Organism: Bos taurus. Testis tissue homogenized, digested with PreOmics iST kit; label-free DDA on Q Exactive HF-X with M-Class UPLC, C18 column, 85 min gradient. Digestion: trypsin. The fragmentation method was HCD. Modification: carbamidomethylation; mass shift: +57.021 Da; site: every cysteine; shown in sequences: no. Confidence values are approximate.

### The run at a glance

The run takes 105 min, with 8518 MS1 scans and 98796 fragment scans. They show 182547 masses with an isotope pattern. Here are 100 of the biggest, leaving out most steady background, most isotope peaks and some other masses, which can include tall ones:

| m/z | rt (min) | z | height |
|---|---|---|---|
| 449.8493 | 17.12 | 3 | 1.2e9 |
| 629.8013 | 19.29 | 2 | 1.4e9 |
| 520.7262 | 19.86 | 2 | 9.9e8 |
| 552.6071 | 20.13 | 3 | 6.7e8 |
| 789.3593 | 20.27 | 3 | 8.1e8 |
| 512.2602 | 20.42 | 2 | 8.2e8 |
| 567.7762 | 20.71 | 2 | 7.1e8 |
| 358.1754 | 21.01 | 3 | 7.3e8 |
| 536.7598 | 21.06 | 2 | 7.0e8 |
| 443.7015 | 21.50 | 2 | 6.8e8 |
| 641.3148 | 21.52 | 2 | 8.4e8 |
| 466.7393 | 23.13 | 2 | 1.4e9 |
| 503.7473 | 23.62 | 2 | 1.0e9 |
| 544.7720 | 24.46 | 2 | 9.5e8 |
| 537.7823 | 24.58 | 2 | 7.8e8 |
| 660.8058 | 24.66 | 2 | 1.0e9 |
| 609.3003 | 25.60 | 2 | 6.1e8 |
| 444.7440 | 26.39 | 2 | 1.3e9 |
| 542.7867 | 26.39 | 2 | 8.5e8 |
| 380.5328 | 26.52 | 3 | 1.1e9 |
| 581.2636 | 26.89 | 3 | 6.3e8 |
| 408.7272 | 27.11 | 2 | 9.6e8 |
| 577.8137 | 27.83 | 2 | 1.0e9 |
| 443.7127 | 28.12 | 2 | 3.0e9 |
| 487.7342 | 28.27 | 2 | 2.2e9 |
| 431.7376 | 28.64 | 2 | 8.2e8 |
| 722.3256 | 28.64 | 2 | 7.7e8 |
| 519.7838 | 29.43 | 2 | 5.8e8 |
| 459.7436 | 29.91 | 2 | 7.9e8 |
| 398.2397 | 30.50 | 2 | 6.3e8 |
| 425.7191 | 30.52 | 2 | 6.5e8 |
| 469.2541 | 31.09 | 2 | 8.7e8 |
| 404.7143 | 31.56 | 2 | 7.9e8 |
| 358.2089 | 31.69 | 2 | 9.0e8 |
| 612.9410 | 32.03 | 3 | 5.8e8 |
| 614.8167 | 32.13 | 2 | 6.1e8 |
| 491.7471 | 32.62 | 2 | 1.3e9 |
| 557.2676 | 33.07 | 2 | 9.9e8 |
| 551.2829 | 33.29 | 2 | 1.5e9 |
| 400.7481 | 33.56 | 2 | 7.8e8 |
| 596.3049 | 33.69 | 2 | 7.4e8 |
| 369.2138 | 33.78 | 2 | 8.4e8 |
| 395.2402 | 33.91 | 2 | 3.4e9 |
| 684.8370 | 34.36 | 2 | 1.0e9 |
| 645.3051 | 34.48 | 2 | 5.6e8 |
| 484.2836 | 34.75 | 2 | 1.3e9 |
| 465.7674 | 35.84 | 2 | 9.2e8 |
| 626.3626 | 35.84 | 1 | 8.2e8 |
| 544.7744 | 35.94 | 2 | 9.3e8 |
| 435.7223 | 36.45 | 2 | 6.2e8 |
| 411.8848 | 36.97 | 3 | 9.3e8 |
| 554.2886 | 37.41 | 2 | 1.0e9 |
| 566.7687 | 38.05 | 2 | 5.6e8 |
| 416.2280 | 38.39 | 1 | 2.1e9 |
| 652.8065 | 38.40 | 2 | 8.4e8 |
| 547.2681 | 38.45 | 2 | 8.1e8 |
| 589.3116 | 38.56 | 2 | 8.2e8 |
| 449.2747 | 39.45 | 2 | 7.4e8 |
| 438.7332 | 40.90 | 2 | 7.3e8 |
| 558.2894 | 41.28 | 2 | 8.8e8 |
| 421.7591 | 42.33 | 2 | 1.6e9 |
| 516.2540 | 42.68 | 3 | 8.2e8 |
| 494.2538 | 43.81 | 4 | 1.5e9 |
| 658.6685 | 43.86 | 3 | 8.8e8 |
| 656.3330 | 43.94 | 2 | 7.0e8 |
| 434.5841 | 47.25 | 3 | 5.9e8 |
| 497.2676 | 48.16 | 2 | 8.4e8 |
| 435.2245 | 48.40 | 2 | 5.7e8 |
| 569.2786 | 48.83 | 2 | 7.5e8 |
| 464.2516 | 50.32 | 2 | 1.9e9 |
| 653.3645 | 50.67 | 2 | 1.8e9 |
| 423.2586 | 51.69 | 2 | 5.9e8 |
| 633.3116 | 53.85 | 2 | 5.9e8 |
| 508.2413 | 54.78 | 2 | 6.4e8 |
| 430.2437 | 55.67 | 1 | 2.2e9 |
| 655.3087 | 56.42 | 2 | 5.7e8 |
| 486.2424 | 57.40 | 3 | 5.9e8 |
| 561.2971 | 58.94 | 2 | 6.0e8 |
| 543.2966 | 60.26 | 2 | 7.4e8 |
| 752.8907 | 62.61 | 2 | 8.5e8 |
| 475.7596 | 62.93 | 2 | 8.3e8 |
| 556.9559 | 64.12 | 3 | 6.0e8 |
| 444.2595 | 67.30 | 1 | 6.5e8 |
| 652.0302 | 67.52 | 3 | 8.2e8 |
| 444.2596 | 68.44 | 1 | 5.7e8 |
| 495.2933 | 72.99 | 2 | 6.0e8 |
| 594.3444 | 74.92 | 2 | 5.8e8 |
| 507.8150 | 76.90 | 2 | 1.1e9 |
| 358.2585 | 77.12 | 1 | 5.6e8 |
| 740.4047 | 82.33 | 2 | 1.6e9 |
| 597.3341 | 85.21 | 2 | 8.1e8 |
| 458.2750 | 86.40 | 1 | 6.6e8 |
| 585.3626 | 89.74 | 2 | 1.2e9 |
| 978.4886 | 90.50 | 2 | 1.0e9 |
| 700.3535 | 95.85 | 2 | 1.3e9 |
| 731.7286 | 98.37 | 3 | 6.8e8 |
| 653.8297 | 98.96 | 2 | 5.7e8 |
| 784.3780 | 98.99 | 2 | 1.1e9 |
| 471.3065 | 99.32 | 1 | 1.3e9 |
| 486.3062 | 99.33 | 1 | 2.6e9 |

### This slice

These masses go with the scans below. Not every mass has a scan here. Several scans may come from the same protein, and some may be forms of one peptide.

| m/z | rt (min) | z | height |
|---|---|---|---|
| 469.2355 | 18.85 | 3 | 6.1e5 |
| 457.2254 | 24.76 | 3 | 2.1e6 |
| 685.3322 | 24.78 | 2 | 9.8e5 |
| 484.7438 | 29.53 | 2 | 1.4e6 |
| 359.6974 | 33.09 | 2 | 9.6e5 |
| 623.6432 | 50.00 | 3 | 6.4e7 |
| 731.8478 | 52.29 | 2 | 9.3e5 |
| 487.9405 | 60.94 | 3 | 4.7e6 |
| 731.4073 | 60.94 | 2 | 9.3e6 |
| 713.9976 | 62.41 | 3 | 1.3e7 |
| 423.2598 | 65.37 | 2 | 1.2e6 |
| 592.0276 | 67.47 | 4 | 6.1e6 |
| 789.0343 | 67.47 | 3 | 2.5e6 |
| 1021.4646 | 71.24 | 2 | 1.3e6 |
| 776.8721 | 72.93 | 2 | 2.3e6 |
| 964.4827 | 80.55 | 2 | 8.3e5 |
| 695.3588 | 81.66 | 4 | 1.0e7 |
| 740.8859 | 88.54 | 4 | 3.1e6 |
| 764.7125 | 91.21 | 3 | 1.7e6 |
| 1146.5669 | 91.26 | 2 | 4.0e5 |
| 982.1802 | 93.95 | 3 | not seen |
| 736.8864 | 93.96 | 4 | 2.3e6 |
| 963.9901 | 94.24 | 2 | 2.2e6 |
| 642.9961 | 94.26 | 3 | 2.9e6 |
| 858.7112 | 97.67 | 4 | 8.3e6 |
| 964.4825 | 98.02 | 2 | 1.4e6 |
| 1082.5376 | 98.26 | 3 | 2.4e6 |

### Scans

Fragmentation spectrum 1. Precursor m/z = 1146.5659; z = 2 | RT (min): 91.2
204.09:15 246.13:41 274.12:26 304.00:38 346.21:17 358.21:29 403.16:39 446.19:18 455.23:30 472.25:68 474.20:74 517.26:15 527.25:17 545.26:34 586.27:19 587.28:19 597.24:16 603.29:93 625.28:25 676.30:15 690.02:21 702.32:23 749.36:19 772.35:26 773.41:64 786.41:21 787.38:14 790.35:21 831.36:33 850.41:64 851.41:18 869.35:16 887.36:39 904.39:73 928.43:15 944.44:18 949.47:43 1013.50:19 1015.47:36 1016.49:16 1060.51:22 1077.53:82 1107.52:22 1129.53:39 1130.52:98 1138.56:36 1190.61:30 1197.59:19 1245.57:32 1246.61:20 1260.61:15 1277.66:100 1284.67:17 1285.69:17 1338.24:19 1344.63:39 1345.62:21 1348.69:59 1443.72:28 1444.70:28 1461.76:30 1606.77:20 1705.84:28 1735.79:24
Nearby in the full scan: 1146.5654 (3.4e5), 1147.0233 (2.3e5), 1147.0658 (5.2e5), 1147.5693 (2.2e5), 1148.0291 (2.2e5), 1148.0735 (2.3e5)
Putative peptide: CIEALDELASLQVTM(+15.99)QQAQK (0.99)
Source protein: PC4 and SFRS1-interacting protein (PSIP1, Q8MJG1)
Ion assignments:
a2: 246.13
b2: 274.12
y3: 346.21
b3: 403.16
b4: 474.20
b5: 587.28
b6: 702.32
y6: 749.36
y7-CH4SO: 786.41
b7: 831.36
y7: 850.41
b8: 944.44
y8: 949.47
b9: 1015.47
y9-NH3: 1060.51
y9: 1077.53
y10: 1190.61
b11-H2O: 1197.59
y11-NH3: 1260.61
y11: 1277.66
y12: 1348.69
y13: 1461.76
y15: 1705.84

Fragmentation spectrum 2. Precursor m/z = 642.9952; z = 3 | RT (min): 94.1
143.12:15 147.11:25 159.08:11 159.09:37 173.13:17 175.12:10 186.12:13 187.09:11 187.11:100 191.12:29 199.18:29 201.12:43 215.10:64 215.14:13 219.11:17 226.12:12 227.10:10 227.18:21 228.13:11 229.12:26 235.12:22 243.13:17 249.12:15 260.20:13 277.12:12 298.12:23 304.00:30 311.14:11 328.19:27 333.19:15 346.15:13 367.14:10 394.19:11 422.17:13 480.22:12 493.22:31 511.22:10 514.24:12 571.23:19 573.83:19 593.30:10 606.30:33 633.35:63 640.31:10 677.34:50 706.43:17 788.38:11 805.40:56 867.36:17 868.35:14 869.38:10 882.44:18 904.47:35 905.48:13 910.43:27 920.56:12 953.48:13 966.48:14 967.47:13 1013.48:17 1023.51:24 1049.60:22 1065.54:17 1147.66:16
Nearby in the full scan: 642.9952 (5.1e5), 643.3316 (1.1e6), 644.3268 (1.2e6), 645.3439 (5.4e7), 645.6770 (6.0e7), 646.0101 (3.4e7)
Putative peptide: VGDPQELNGIVQALCGTR (0.90)
Source protein: Fatty acid synthase (FASN, Q71SP7)
Ion assignments:
y1: 175.12
y3: 333.19
y7-H2O++: 394.19
y4: 493.22
y5: 606.30
y6: 677.34
y7-NH3: 788.38
y7: 805.40
a9: 882.44
y8: 904.47
b9: 910.43
b10: 1023.51

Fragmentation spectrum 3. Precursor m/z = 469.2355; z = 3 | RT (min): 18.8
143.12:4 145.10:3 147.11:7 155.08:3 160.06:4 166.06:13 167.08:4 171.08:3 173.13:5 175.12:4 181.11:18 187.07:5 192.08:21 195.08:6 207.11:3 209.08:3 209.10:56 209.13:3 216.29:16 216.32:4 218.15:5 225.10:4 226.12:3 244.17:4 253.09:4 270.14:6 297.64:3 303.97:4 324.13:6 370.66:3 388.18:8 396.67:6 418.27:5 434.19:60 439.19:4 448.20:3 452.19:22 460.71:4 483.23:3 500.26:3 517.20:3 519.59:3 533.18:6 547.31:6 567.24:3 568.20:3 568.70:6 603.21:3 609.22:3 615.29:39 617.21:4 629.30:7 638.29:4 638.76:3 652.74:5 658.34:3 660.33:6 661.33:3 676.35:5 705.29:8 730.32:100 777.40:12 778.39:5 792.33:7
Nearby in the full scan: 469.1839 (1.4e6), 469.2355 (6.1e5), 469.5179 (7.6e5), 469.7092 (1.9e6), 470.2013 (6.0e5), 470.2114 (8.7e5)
Putative peptide: QRNTETEESLAK (0.90)
Source protein: Guanylate kinase (GUK1, P46195)
Ion assignments:
y1: 147.11
y2: 218.15
y4: 418.27
b4-NH3: 483.23
b4: 500.26
y5: 547.31
b5: 629.30
y6-H2O: 658.34
y6: 676.35
y7: 777.40

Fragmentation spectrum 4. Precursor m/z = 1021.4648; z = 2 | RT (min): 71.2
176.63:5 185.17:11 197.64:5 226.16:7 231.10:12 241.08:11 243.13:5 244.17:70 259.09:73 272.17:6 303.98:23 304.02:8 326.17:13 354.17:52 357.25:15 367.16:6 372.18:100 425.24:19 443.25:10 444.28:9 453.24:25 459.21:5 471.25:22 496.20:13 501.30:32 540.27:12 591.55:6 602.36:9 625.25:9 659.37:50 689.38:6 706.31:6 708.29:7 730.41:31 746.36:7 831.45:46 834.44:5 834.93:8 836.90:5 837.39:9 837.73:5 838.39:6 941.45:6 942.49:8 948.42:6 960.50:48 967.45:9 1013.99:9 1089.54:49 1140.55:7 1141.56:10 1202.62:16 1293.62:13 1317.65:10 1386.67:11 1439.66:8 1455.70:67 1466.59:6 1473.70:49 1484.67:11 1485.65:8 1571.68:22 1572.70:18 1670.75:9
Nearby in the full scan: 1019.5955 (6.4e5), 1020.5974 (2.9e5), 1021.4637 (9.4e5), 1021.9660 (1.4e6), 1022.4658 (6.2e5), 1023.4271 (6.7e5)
Putative peptide: EELVSS(+79.97)DLEETAGTGSLPK (0.85) or EELVS(+79.97)SDLEETAGTGSLPK (0.15)
The fragments leave the site open.
Source protein: Nucleolar protein 56 (NOP56, Q3SZ63)
Ion assignments, assuming the first:
y2-H2O: 226.16
a2: 231.10
b2-H2O: 241.08
int EL: 243.13
y2: 244.17
b2: 259.09
b3-H2O: 354.17
y3: 357.25
b3: 372.18
a4: 443.25
y4: 444.28
b4-H2O: 453.24
b4: 471.25
y5: 501.30
b5-H2O: 540.27
y6: 602.36
y7: 659.37
y8: 730.41
y9: 831.45
y10-H2O: 942.49
y18-NH3++: 948.42
y10: 960.50
y11: 1089.54
y12: 1202.62
y13: 1317.65
y14-H3PO4: 1386.67
y15-H3PO4: 1473.70
y14: 1484.67
y15: 1571.68
y16: 1670.75

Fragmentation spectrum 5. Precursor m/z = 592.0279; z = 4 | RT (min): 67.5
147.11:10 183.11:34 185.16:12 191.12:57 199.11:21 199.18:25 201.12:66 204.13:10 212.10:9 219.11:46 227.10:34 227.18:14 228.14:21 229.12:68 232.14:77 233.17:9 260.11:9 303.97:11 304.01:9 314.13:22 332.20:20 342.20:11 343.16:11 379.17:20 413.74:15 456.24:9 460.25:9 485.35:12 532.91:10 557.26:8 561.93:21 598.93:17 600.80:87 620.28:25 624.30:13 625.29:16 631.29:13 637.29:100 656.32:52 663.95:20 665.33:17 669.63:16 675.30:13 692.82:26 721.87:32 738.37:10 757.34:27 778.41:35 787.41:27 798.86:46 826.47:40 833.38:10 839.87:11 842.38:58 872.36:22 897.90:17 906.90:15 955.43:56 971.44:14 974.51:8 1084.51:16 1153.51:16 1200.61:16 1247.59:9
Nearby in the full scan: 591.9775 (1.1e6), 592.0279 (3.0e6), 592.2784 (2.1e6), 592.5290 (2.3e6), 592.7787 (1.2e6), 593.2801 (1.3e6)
Putative peptide: IDINPESPDHYLVDHCIDGR (0.99)
Source protein: Fatty acid synthase (FASN, Q71SP7)
Ion assignments:
int PE-CO: 199.11
a2: 201.12
int NP: 212.10
int PE: 227.10
int IN: 228.14
b2: 229.12
y2: 232.14
int PES: 314.13
b3: 342.20
int DIN: 343.16
y6++: 379.17
b4: 456.24
y4: 460.25
y13+++: 532.91
y14+++: 561.93
y5: 620.28
y10++: 624.30
y16+++: 637.29
y17+++: 675.30
y11++: 692.82
b13-H2O++: 738.37
y6: 757.34
y13++: 798.86
y14-H2O++: 833.38
y14++: 842.38
y7: 872.36
y15-H2O++: 897.90
y15++: 906.90
y16++: 955.43
y8: 971.44
y9: 1084.51
y10: 1247.59

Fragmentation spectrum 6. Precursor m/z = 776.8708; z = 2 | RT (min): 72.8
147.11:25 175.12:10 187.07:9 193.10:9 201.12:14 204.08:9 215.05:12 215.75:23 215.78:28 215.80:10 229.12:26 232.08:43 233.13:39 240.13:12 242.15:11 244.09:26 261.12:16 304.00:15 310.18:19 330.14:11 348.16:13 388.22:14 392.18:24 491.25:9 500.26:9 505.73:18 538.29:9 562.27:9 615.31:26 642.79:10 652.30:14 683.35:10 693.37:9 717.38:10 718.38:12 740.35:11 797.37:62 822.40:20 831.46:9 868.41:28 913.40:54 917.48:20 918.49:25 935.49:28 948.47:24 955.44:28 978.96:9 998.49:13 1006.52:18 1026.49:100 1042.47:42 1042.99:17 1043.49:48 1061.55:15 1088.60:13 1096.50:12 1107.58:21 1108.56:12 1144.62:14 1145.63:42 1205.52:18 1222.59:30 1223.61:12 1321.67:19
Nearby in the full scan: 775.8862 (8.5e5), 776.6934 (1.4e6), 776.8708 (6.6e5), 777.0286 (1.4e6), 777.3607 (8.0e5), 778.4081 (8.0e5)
Putative peptide: ACVDTALENMTSLK (0.99)
Source protein: a variant or close relative of Fatty acid synthase (FASN, Q71SP7)
Ion assignments:
y1: 147.11
a2: 204.08
b2: 232.08
y6: 693.37
y7: 822.40
y8-H2O: 917.48
y8: 935.49
y9: 1006.52
y10: 1107.58
y11: 1222.59
y12: 1321.67

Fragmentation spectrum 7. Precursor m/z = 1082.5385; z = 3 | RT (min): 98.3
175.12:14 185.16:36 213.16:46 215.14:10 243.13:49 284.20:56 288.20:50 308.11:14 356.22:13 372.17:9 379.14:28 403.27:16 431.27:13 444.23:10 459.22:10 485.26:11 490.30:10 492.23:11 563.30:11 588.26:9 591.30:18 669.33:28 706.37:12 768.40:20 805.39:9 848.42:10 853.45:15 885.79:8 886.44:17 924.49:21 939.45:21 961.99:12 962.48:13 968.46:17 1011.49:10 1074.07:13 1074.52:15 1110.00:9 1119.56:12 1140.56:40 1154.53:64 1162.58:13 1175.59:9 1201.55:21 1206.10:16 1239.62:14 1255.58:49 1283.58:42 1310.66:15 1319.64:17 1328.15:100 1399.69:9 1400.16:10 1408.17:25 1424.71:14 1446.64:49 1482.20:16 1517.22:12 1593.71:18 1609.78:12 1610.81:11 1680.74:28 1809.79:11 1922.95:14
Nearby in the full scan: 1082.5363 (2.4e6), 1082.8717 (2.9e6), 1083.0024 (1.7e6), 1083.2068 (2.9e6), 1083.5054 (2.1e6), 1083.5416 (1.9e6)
Putative peptide: LVAFCPFSSSQVALENANAVSEGVVHEDLR (0.99)
Source protein: Nucleolar protein 56 (NOP56, Q3SZ63)
Ion assignments:
y1: 175.12
a2: 185.16
b2: 213.16
int LE-CO: 215.14
int LE: 243.13
b3: 284.20
y2: 288.20
int FC: 308.11
int AFC: 379.14
b4: 431.27
a5: 563.30
b5: 591.30
y5: 669.33
y6: 768.40
y15++: 805.39
y8: 924.49
y18++: 961.99
y10: 1140.56
y22++: 1162.58
y23++: 1206.10
y12: 1310.66
y25-NH3++: 1319.64
y25++: 1328.15
y26++: 1408.17
y13: 1424.71
y28++: 1517.22
y15: 1609.78
y18: 1922.95

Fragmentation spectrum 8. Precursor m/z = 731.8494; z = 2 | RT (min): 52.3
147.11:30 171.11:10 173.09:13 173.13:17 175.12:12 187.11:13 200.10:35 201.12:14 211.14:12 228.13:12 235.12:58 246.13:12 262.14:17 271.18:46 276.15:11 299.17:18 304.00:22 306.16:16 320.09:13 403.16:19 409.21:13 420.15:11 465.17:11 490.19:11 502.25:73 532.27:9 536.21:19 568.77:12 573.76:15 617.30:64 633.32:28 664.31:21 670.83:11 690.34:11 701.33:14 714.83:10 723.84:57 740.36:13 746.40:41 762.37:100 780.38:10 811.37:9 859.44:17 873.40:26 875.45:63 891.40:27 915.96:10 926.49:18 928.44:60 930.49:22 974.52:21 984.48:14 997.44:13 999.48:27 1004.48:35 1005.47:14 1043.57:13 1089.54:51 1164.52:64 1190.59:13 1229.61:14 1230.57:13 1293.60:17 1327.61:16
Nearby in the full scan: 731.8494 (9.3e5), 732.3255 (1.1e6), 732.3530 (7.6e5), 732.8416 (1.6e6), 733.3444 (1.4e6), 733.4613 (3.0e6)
Putative peptide: AAGVCLEPYPEEK (0.99)
Source protein: Calcium uptake protein 1, mitochondrial (MICU1, Q0IIL1)
Ion assignments:
y1: 147.11
b3: 200.10
int AGV: 228.13
a4: 271.18
y2: 276.15
b4: 299.17
int CLE: 403.16
y4: 502.25
y9-H2O++: 573.76
b7: 701.33
y6: 762.37
b8-H2O: 780.38
y7-H2O: 873.40
y7: 891.40
y8: 1004.48
y9: 1164.52

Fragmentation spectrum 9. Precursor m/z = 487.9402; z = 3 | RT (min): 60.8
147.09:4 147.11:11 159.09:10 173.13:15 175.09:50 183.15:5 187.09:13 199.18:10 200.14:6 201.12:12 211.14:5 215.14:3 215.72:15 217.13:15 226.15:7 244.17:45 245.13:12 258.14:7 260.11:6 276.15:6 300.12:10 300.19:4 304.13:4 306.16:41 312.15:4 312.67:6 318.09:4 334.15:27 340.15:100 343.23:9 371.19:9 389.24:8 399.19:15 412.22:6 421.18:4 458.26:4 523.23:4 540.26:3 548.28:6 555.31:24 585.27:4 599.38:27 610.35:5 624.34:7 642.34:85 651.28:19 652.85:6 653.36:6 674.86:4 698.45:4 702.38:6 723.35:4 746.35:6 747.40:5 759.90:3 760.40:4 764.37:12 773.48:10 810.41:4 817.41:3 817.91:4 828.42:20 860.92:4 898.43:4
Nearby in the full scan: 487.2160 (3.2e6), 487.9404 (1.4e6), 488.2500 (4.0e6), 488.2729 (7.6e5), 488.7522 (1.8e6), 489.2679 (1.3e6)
Putative peptide: HQQEQLVPILEK (0.90)
Source protein: Fatty acid synthase (FASN, Q71SP7)
Ion assignments:
y1: 147.11
y2-H2O: 258.14
y2: 276.15
y5++: 300.19
y3: 389.24
b4: 523.23
y5: 599.38
b5: 651.28
y6: 698.45
b6-H2O: 746.35
b6: 764.37
Probable second peptide in the scan: FWSPDVPK [z=2] - y2 244.17, b2 334.15, y3 343.23, b3 421.18, y4 458.26, y5 555.31, y6 642.34, y7 828.42

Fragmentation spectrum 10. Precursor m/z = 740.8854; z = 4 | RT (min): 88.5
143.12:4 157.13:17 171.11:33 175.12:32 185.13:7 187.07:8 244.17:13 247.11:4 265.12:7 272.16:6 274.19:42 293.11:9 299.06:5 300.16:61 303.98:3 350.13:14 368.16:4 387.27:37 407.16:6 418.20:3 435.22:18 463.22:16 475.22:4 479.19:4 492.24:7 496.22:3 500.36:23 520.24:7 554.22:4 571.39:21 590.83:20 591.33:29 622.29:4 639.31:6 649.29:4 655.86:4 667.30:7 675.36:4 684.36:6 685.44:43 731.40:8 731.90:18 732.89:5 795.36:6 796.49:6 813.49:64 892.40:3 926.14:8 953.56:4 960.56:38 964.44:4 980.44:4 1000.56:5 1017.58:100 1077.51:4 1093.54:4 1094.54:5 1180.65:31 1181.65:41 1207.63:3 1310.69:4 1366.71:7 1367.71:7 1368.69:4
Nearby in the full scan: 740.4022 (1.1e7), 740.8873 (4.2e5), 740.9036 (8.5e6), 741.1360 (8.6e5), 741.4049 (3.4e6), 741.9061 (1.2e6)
Putative peptide: ALDQNM(+15.99)EHTPVVFEDVTLHQAVILPK (0.60) or other (0.40)
Source protein: Fatty acid synthase (FASN, Q71SP7), if the peptide is right
Ion assignments:
a2: 157.13
b2: 185.13
y2: 244.17
a3: 272.16
b3: 300.16
b12-H2O++: 667.30
y24+++: 926.14
Probable second peptide in the scan: LGEYGFQNALIVR [z=2] - b2 171.11, y1 175.12, y2 274.19, y3 387.27, b4 463.22, y4 500.36, b5 520.24, y5 571.39, y6 685.44, y7 813.49, y8 960.56, b9 980.44, y9 1017.58, y10 1180.65, y12 1366.71

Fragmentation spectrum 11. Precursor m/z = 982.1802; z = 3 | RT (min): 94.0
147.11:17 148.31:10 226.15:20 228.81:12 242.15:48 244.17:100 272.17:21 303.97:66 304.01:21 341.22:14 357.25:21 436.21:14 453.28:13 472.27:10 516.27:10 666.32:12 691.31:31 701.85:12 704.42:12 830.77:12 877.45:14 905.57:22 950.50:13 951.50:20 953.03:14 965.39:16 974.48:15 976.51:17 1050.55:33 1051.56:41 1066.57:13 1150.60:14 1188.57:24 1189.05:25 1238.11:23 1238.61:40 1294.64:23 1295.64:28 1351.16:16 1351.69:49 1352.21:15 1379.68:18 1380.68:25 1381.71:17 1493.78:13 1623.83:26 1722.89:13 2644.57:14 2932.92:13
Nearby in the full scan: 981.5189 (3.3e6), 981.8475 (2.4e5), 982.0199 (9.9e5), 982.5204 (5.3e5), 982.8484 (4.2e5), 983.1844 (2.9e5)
Putative peptide: ALDQNMEHTPVVFEDVTLHQAVILPK (0.90)
Source protein: Fatty acid synthase (FASN, Q71SP7)
Ion assignments:
y1: 147.11
y2-H2O: 226.15
y2: 244.17
y3: 357.25
y8++: 453.28
y8: 905.57
y17++: 953.03
prec-NH3+++: 976.51
b21++: 1188.57
b22++: 1238.11
b22++ isotope: 1238.61
b23++: 1294.64
b24++: 1351.16
y24++: 1380.68

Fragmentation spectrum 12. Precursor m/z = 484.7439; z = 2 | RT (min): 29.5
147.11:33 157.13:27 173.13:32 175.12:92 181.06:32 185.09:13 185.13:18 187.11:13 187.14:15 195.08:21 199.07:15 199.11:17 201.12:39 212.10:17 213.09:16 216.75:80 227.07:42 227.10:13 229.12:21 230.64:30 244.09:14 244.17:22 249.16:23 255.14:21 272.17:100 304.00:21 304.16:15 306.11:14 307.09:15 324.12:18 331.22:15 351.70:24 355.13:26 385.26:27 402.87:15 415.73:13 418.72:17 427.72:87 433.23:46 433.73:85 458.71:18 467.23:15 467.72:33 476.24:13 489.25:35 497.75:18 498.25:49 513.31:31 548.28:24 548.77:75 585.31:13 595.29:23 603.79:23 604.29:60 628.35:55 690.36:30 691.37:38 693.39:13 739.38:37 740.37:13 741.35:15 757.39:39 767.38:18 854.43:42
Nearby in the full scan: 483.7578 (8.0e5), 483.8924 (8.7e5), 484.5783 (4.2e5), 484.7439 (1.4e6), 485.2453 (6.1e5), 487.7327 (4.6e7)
Putative peptide: NPEDQLPR (0.99)
Source protein: Raftlin, lipid raft linker 1 (RFTN1, A0AAA9T9U8)
Ion assignments:
y1: 175.12
b2-NH3: 195.08
b2: 212.10
y2-NH3: 255.14
y2: 272.17
b3-NH3: 324.12
y3: 385.26
y7-H2O++: 418.72
y7++: 427.72
prec-NH3++: 476.24
y4: 513.31
y5: 628.35
y6-H2O: 739.38
y6: 757.39
y7: 854.43

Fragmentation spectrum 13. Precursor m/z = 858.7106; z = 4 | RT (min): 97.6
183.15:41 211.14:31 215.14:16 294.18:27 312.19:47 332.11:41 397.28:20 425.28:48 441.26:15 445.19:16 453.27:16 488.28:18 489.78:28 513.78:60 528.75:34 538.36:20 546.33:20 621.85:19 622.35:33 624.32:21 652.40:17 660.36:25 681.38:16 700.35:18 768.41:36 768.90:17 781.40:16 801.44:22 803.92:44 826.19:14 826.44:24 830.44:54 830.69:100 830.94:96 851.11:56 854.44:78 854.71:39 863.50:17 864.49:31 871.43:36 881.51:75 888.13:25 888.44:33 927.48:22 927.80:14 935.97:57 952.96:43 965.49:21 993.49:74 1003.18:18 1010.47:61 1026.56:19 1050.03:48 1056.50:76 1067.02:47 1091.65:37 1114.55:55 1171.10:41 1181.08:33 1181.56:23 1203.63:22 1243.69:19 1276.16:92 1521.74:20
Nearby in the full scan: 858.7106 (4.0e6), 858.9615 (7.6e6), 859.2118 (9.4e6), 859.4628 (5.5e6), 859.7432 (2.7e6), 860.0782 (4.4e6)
Putative peptide: IPTLLNTQPLLELDYTATDRHPQALEAAQAK (0.80) or PITLLNTQPLLELDYTATDRHPQALEAAQAK (0.15)
The order of two neighbouring residues is in doubt.
Source protein: Fatty acid synthase (FASN, Q71SP7), if the peptide is right
Ion assignments, assuming the first:
a2: 183.15
b2: 211.14
int TL: 215.14
b3-H2O: 294.18
b3: 312.19
a4: 397.28
b4: 425.28
int PLLE: 453.27
y5: 488.28
y10++: 513.78
b5: 538.36
y17+++: 624.32
b6: 652.40
y12++: 660.36
int PLLELD: 681.38
y19+++: 700.35
y14++: 768.41
y8: 801.44
y15++: 803.92
y30++++: 830.44
y30++++ isotope: 830.69
y30++++ 2nd isotope: 830.94
y23+++: 851.11
y16++: 854.44
b8-H2O: 863.50
b8-NH3: 864.49
b8: 881.51
y25+++: 927.48
y17++: 935.97
y26+++: 965.49
y18++: 993.49
y27+++: 1003.18
y10: 1026.56
y19++: 1050.03
b10: 1091.65
y20++: 1114.55
y21++: 1171.10
b21++: 1203.63
y23++: 1276.16

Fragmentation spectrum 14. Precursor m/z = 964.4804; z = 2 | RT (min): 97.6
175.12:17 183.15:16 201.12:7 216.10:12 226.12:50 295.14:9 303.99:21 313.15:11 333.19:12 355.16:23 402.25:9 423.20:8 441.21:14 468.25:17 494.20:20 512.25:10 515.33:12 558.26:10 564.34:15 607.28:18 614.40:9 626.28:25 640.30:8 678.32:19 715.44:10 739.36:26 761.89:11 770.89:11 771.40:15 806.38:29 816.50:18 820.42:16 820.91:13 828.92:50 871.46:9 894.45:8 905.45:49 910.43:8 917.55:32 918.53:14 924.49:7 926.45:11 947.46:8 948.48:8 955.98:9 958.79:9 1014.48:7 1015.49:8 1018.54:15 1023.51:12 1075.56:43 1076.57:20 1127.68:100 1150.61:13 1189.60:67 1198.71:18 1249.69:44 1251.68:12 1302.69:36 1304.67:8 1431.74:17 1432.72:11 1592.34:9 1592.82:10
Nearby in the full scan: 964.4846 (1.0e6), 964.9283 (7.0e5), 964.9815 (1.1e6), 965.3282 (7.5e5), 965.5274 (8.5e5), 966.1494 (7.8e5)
Putative peptide: unknown

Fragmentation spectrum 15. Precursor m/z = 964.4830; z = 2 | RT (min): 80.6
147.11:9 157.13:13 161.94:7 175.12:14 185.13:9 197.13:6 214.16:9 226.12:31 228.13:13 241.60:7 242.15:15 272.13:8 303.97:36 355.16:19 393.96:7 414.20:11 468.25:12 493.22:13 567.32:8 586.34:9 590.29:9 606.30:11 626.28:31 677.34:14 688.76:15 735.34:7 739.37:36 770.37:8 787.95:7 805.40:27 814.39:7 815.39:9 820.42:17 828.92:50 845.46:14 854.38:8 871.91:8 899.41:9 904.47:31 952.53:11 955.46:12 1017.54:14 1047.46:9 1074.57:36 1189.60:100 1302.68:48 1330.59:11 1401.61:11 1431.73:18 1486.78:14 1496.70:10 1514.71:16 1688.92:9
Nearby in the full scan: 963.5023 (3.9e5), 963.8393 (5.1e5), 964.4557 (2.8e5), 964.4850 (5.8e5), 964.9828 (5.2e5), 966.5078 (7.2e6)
Compared with scan 2, this peptide measures about 0.99 Da heavier. The peaks in common include scan 2's y1, y4, y5, y6, y7 and y8.
Putative peptide: VGDPQELN(+0.98)GIVQALCGTR (0.99)
Source protein: Fatty acid synthase (FASN, Q71SP7)
Ion assignments:
int AL-CO: 157.13
y1: 175.12
int AL: 185.13
int PQ: 226.12
int VQ: 228.13
b3: 272.13
int PQE: 355.16
int PQEL: 468.25
y4: 493.22
y5: 606.30
b6: 626.28
y6: 677.34
b7: 739.37
y7: 805.40
y15-NH3++: 820.42
y15++: 828.92
b8: 854.38
y8: 904.47
y9: 1017.54
y10: 1074.57
y11: 1189.60
y12: 1302.68
y13: 1431.73

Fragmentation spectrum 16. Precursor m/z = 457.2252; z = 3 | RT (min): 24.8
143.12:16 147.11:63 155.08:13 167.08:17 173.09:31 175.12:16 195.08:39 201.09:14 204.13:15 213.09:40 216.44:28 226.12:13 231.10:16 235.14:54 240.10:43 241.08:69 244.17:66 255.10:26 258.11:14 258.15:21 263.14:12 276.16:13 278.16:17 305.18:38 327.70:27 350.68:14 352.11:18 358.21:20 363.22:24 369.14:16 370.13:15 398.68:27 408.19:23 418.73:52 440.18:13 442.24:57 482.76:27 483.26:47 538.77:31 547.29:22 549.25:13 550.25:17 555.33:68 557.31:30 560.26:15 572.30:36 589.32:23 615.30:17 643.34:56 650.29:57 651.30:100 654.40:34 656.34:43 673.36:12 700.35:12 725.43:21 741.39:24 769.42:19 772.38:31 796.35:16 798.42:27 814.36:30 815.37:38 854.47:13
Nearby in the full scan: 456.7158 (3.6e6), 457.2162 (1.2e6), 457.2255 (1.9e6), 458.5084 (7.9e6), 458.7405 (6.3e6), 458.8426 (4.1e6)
Putative peptide: EEEQEAVLHGTK (0.99)
Source protein: Fatty acid synthase (FASN, Q71SP7)
Ion assignments:
y1: 147.11
a2: 231.10
b2-H2O: 241.08
y5++: 278.16
y3: 305.18
y6++: 327.70
y7++: 363.22
b3-H2O: 370.13
y8-H2O++: 418.73
y4: 442.24
y9-H2O++: 482.76
y9-NH3++: 483.26
y10-H2O++: 547.29
y5: 555.33
y6: 654.40
y7: 725.43
y8: 854.47

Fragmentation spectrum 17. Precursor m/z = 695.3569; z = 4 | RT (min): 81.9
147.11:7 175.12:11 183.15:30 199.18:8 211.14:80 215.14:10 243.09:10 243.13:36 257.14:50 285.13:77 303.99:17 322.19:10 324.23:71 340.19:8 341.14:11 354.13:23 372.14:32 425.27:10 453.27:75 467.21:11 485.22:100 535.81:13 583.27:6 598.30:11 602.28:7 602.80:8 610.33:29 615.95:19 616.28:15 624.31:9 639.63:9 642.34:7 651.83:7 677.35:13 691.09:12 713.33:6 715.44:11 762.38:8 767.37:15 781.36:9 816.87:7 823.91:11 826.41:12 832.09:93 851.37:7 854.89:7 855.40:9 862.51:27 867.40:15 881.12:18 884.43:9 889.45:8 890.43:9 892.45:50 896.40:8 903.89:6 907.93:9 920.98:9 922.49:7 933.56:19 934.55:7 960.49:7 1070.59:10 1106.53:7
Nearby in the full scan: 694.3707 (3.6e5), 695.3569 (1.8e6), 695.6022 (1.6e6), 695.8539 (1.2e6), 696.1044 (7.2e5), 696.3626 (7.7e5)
Putative peptide: HFPLEQDKPEEQTEHAFINVLTR (0.90)
Source protein: Fatty acid synthase (FASN, Q71SP7)
Ion assignments:
y1: 175.12
a2: 257.14
b2: 285.13
int PLE: 340.19
y9++: 535.81
int PLEQD: 583.27
b10-H2O++: 602.28
b15+++: 615.95
b5: 624.31
b16+++: 639.63
y11-NH3++: 642.34
prec-NH3++++: 691.09
y6: 715.44
b13-H2O++: 781.36
y21+++: 832.09
b14++: 854.89
y7: 862.51
b7: 867.40
y22+++: 881.12
y15++: 892.45
y8: 933.56

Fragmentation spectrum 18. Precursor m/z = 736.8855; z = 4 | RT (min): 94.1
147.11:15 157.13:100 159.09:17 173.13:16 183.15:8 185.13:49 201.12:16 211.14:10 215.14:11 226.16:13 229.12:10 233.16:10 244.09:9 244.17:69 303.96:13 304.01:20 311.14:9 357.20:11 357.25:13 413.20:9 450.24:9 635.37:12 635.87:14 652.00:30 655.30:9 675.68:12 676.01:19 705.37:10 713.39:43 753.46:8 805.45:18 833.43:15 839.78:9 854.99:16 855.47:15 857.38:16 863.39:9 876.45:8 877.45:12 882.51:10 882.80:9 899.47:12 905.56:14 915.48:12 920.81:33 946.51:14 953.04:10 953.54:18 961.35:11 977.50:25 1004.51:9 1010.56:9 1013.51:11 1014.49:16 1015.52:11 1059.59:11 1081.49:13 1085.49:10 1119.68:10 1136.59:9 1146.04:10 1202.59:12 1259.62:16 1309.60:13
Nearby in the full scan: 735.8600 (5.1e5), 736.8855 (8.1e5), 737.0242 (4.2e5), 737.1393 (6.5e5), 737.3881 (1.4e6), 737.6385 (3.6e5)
Same neutral mass as scan 11, at another charge and at about the same time. Recurring here: that scan's y1, y2, y3, y8 and y17++.
Putative peptide: ALDQNMEHTPVVFEDVTLHQAVILPK (0.90)
Source protein: Fatty acid synthase (FASN, Q71SP7)
Ion assignments:
y1: 147.11
a2: 157.13
b2: 185.13
y2-H2O: 226.16
y2: 244.17
y3: 357.25
b6-H2O: 655.30
y14++: 805.45
y22+++: 839.78
y15++: 854.99
y8: 905.56
y24+++: 920.81
y17++: 953.04
y17++ isotope: 953.54
y10: 1119.68

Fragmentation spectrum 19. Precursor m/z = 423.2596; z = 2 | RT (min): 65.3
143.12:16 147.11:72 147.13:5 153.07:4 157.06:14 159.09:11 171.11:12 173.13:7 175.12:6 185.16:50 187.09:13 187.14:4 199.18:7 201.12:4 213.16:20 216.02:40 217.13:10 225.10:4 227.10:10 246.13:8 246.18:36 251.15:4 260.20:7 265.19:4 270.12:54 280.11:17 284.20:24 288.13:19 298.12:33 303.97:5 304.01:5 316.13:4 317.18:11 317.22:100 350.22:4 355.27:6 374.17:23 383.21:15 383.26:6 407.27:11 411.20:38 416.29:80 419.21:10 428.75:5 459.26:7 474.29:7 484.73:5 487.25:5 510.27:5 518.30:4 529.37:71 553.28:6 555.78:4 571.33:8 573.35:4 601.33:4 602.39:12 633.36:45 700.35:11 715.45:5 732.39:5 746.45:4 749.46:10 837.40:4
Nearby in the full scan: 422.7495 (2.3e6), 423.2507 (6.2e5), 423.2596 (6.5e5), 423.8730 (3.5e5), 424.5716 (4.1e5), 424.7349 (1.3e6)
Putative peptide: VLPEFIK (0.95)
Source protein: Raftlin, lipid raft linker 1 (RFTN1, A0AAA9T9U8)
Ion assignments:
y1: 147.11
a2: 185.16
b2: 213.16
y2: 260.20
y5++: 317.18
int PEF: 374.17
y3: 407.27
y4-H2O: 518.30
y5: 633.36
y6: 746.45

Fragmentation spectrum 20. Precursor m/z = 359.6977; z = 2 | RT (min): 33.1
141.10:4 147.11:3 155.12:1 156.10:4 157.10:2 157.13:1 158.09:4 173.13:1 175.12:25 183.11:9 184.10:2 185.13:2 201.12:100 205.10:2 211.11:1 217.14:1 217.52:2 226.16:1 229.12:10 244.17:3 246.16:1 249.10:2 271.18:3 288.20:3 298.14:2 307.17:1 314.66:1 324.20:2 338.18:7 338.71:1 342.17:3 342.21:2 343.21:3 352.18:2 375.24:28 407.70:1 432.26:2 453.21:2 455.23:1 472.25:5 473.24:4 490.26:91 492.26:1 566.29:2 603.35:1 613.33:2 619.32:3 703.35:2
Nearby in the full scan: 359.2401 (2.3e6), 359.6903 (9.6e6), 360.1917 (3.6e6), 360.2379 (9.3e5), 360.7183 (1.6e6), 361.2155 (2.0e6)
Putative peptide: none found

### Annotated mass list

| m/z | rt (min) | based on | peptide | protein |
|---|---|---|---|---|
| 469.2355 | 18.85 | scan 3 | QRNTETEESLAK | GUK1 |
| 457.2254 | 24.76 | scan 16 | EEEQEAVLHGTK | FASN |
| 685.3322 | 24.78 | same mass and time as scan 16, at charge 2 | EEEQEAVLHGTK | FASN |
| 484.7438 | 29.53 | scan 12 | NPEDQLPR | RFTN1 |
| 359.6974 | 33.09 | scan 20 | unknown | - |
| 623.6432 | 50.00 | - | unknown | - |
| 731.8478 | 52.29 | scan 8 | AAGVCLEPYPEEK | MICU1 |
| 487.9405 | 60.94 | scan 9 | HQQEQLVPILEK | FASN |
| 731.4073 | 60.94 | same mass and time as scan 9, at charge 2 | HQQEQLVPILEK | FASN |
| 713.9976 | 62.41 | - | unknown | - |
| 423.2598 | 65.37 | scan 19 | VLPEFIK | RFTN1 |
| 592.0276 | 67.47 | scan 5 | IDINPESPDHYLVDHCIDGR | FASN |
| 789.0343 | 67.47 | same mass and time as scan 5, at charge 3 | IDINPESPDHYLVDHCIDGR | FASN |
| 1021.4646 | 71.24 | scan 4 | EELVSS(+79.97)DLEETAGTGSLPK (site uncertain) | NOP56 |
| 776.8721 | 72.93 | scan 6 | ACVDTALENMTSLK | a variant or close relative of FASN |
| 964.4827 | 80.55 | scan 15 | VGDPQELN(+0.98)GIVQALCGTR | FASN |
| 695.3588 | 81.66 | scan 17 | HFPLEQDKPEEQTEHAFINVLTR | FASN |
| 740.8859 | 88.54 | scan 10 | ALDQNM(+15.99)EHTPVVFEDVTLHQAVILPK (uncertain) | FASN, if the peptide is right |
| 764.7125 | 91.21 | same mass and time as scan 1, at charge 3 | CIEALDELASLQVTM(+15.99)QQAQK | PSIP1 |
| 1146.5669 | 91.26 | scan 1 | CIEALDELASLQVTM(+15.99)QQAQK | PSIP1 |
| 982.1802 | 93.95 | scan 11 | ALDQNMEHTPVVFEDVTLHQAVILPK | FASN |
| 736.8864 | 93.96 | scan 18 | ALDQNMEHTPVVFEDVTLHQAVILPK | FASN |
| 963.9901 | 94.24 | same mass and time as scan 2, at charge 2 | VGDPQELNGIVQALCGTR | FASN |
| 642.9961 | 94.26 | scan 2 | VGDPQELNGIVQALCGTR | FASN |
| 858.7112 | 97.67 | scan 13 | IPTLLNTQPLLELDYTATDRHPQALEAAQAK (uncertain) | FASN, if the peptide is right |
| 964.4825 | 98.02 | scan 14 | unknown | - |
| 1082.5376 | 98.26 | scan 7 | LVAFCPFSSSQVALENANAVSEGVVHEDLR | NOP56 |

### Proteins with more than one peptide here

- Scans 2, 5, 6, 9, 11, 15, 16, 17 and 18: 7 peptides of Fatty acid synthase (FASN, Q71SP7) or of its close relatives. Scans 10 and 13 may belong here too.
- Scans 4 and 7: 2 peptides of Nucleolar protein 56 (NOP56, Q3SZ63). These scans cover residues 48-77 and 514-532 of its 596 residues.
- Scans 12 and 19: 2 peptides of Raftlin, lipid raft linker 1 (RFTN1, A0AAA9T9U8). These scans cover residues 205-211 and 531-538 of its 614 residues.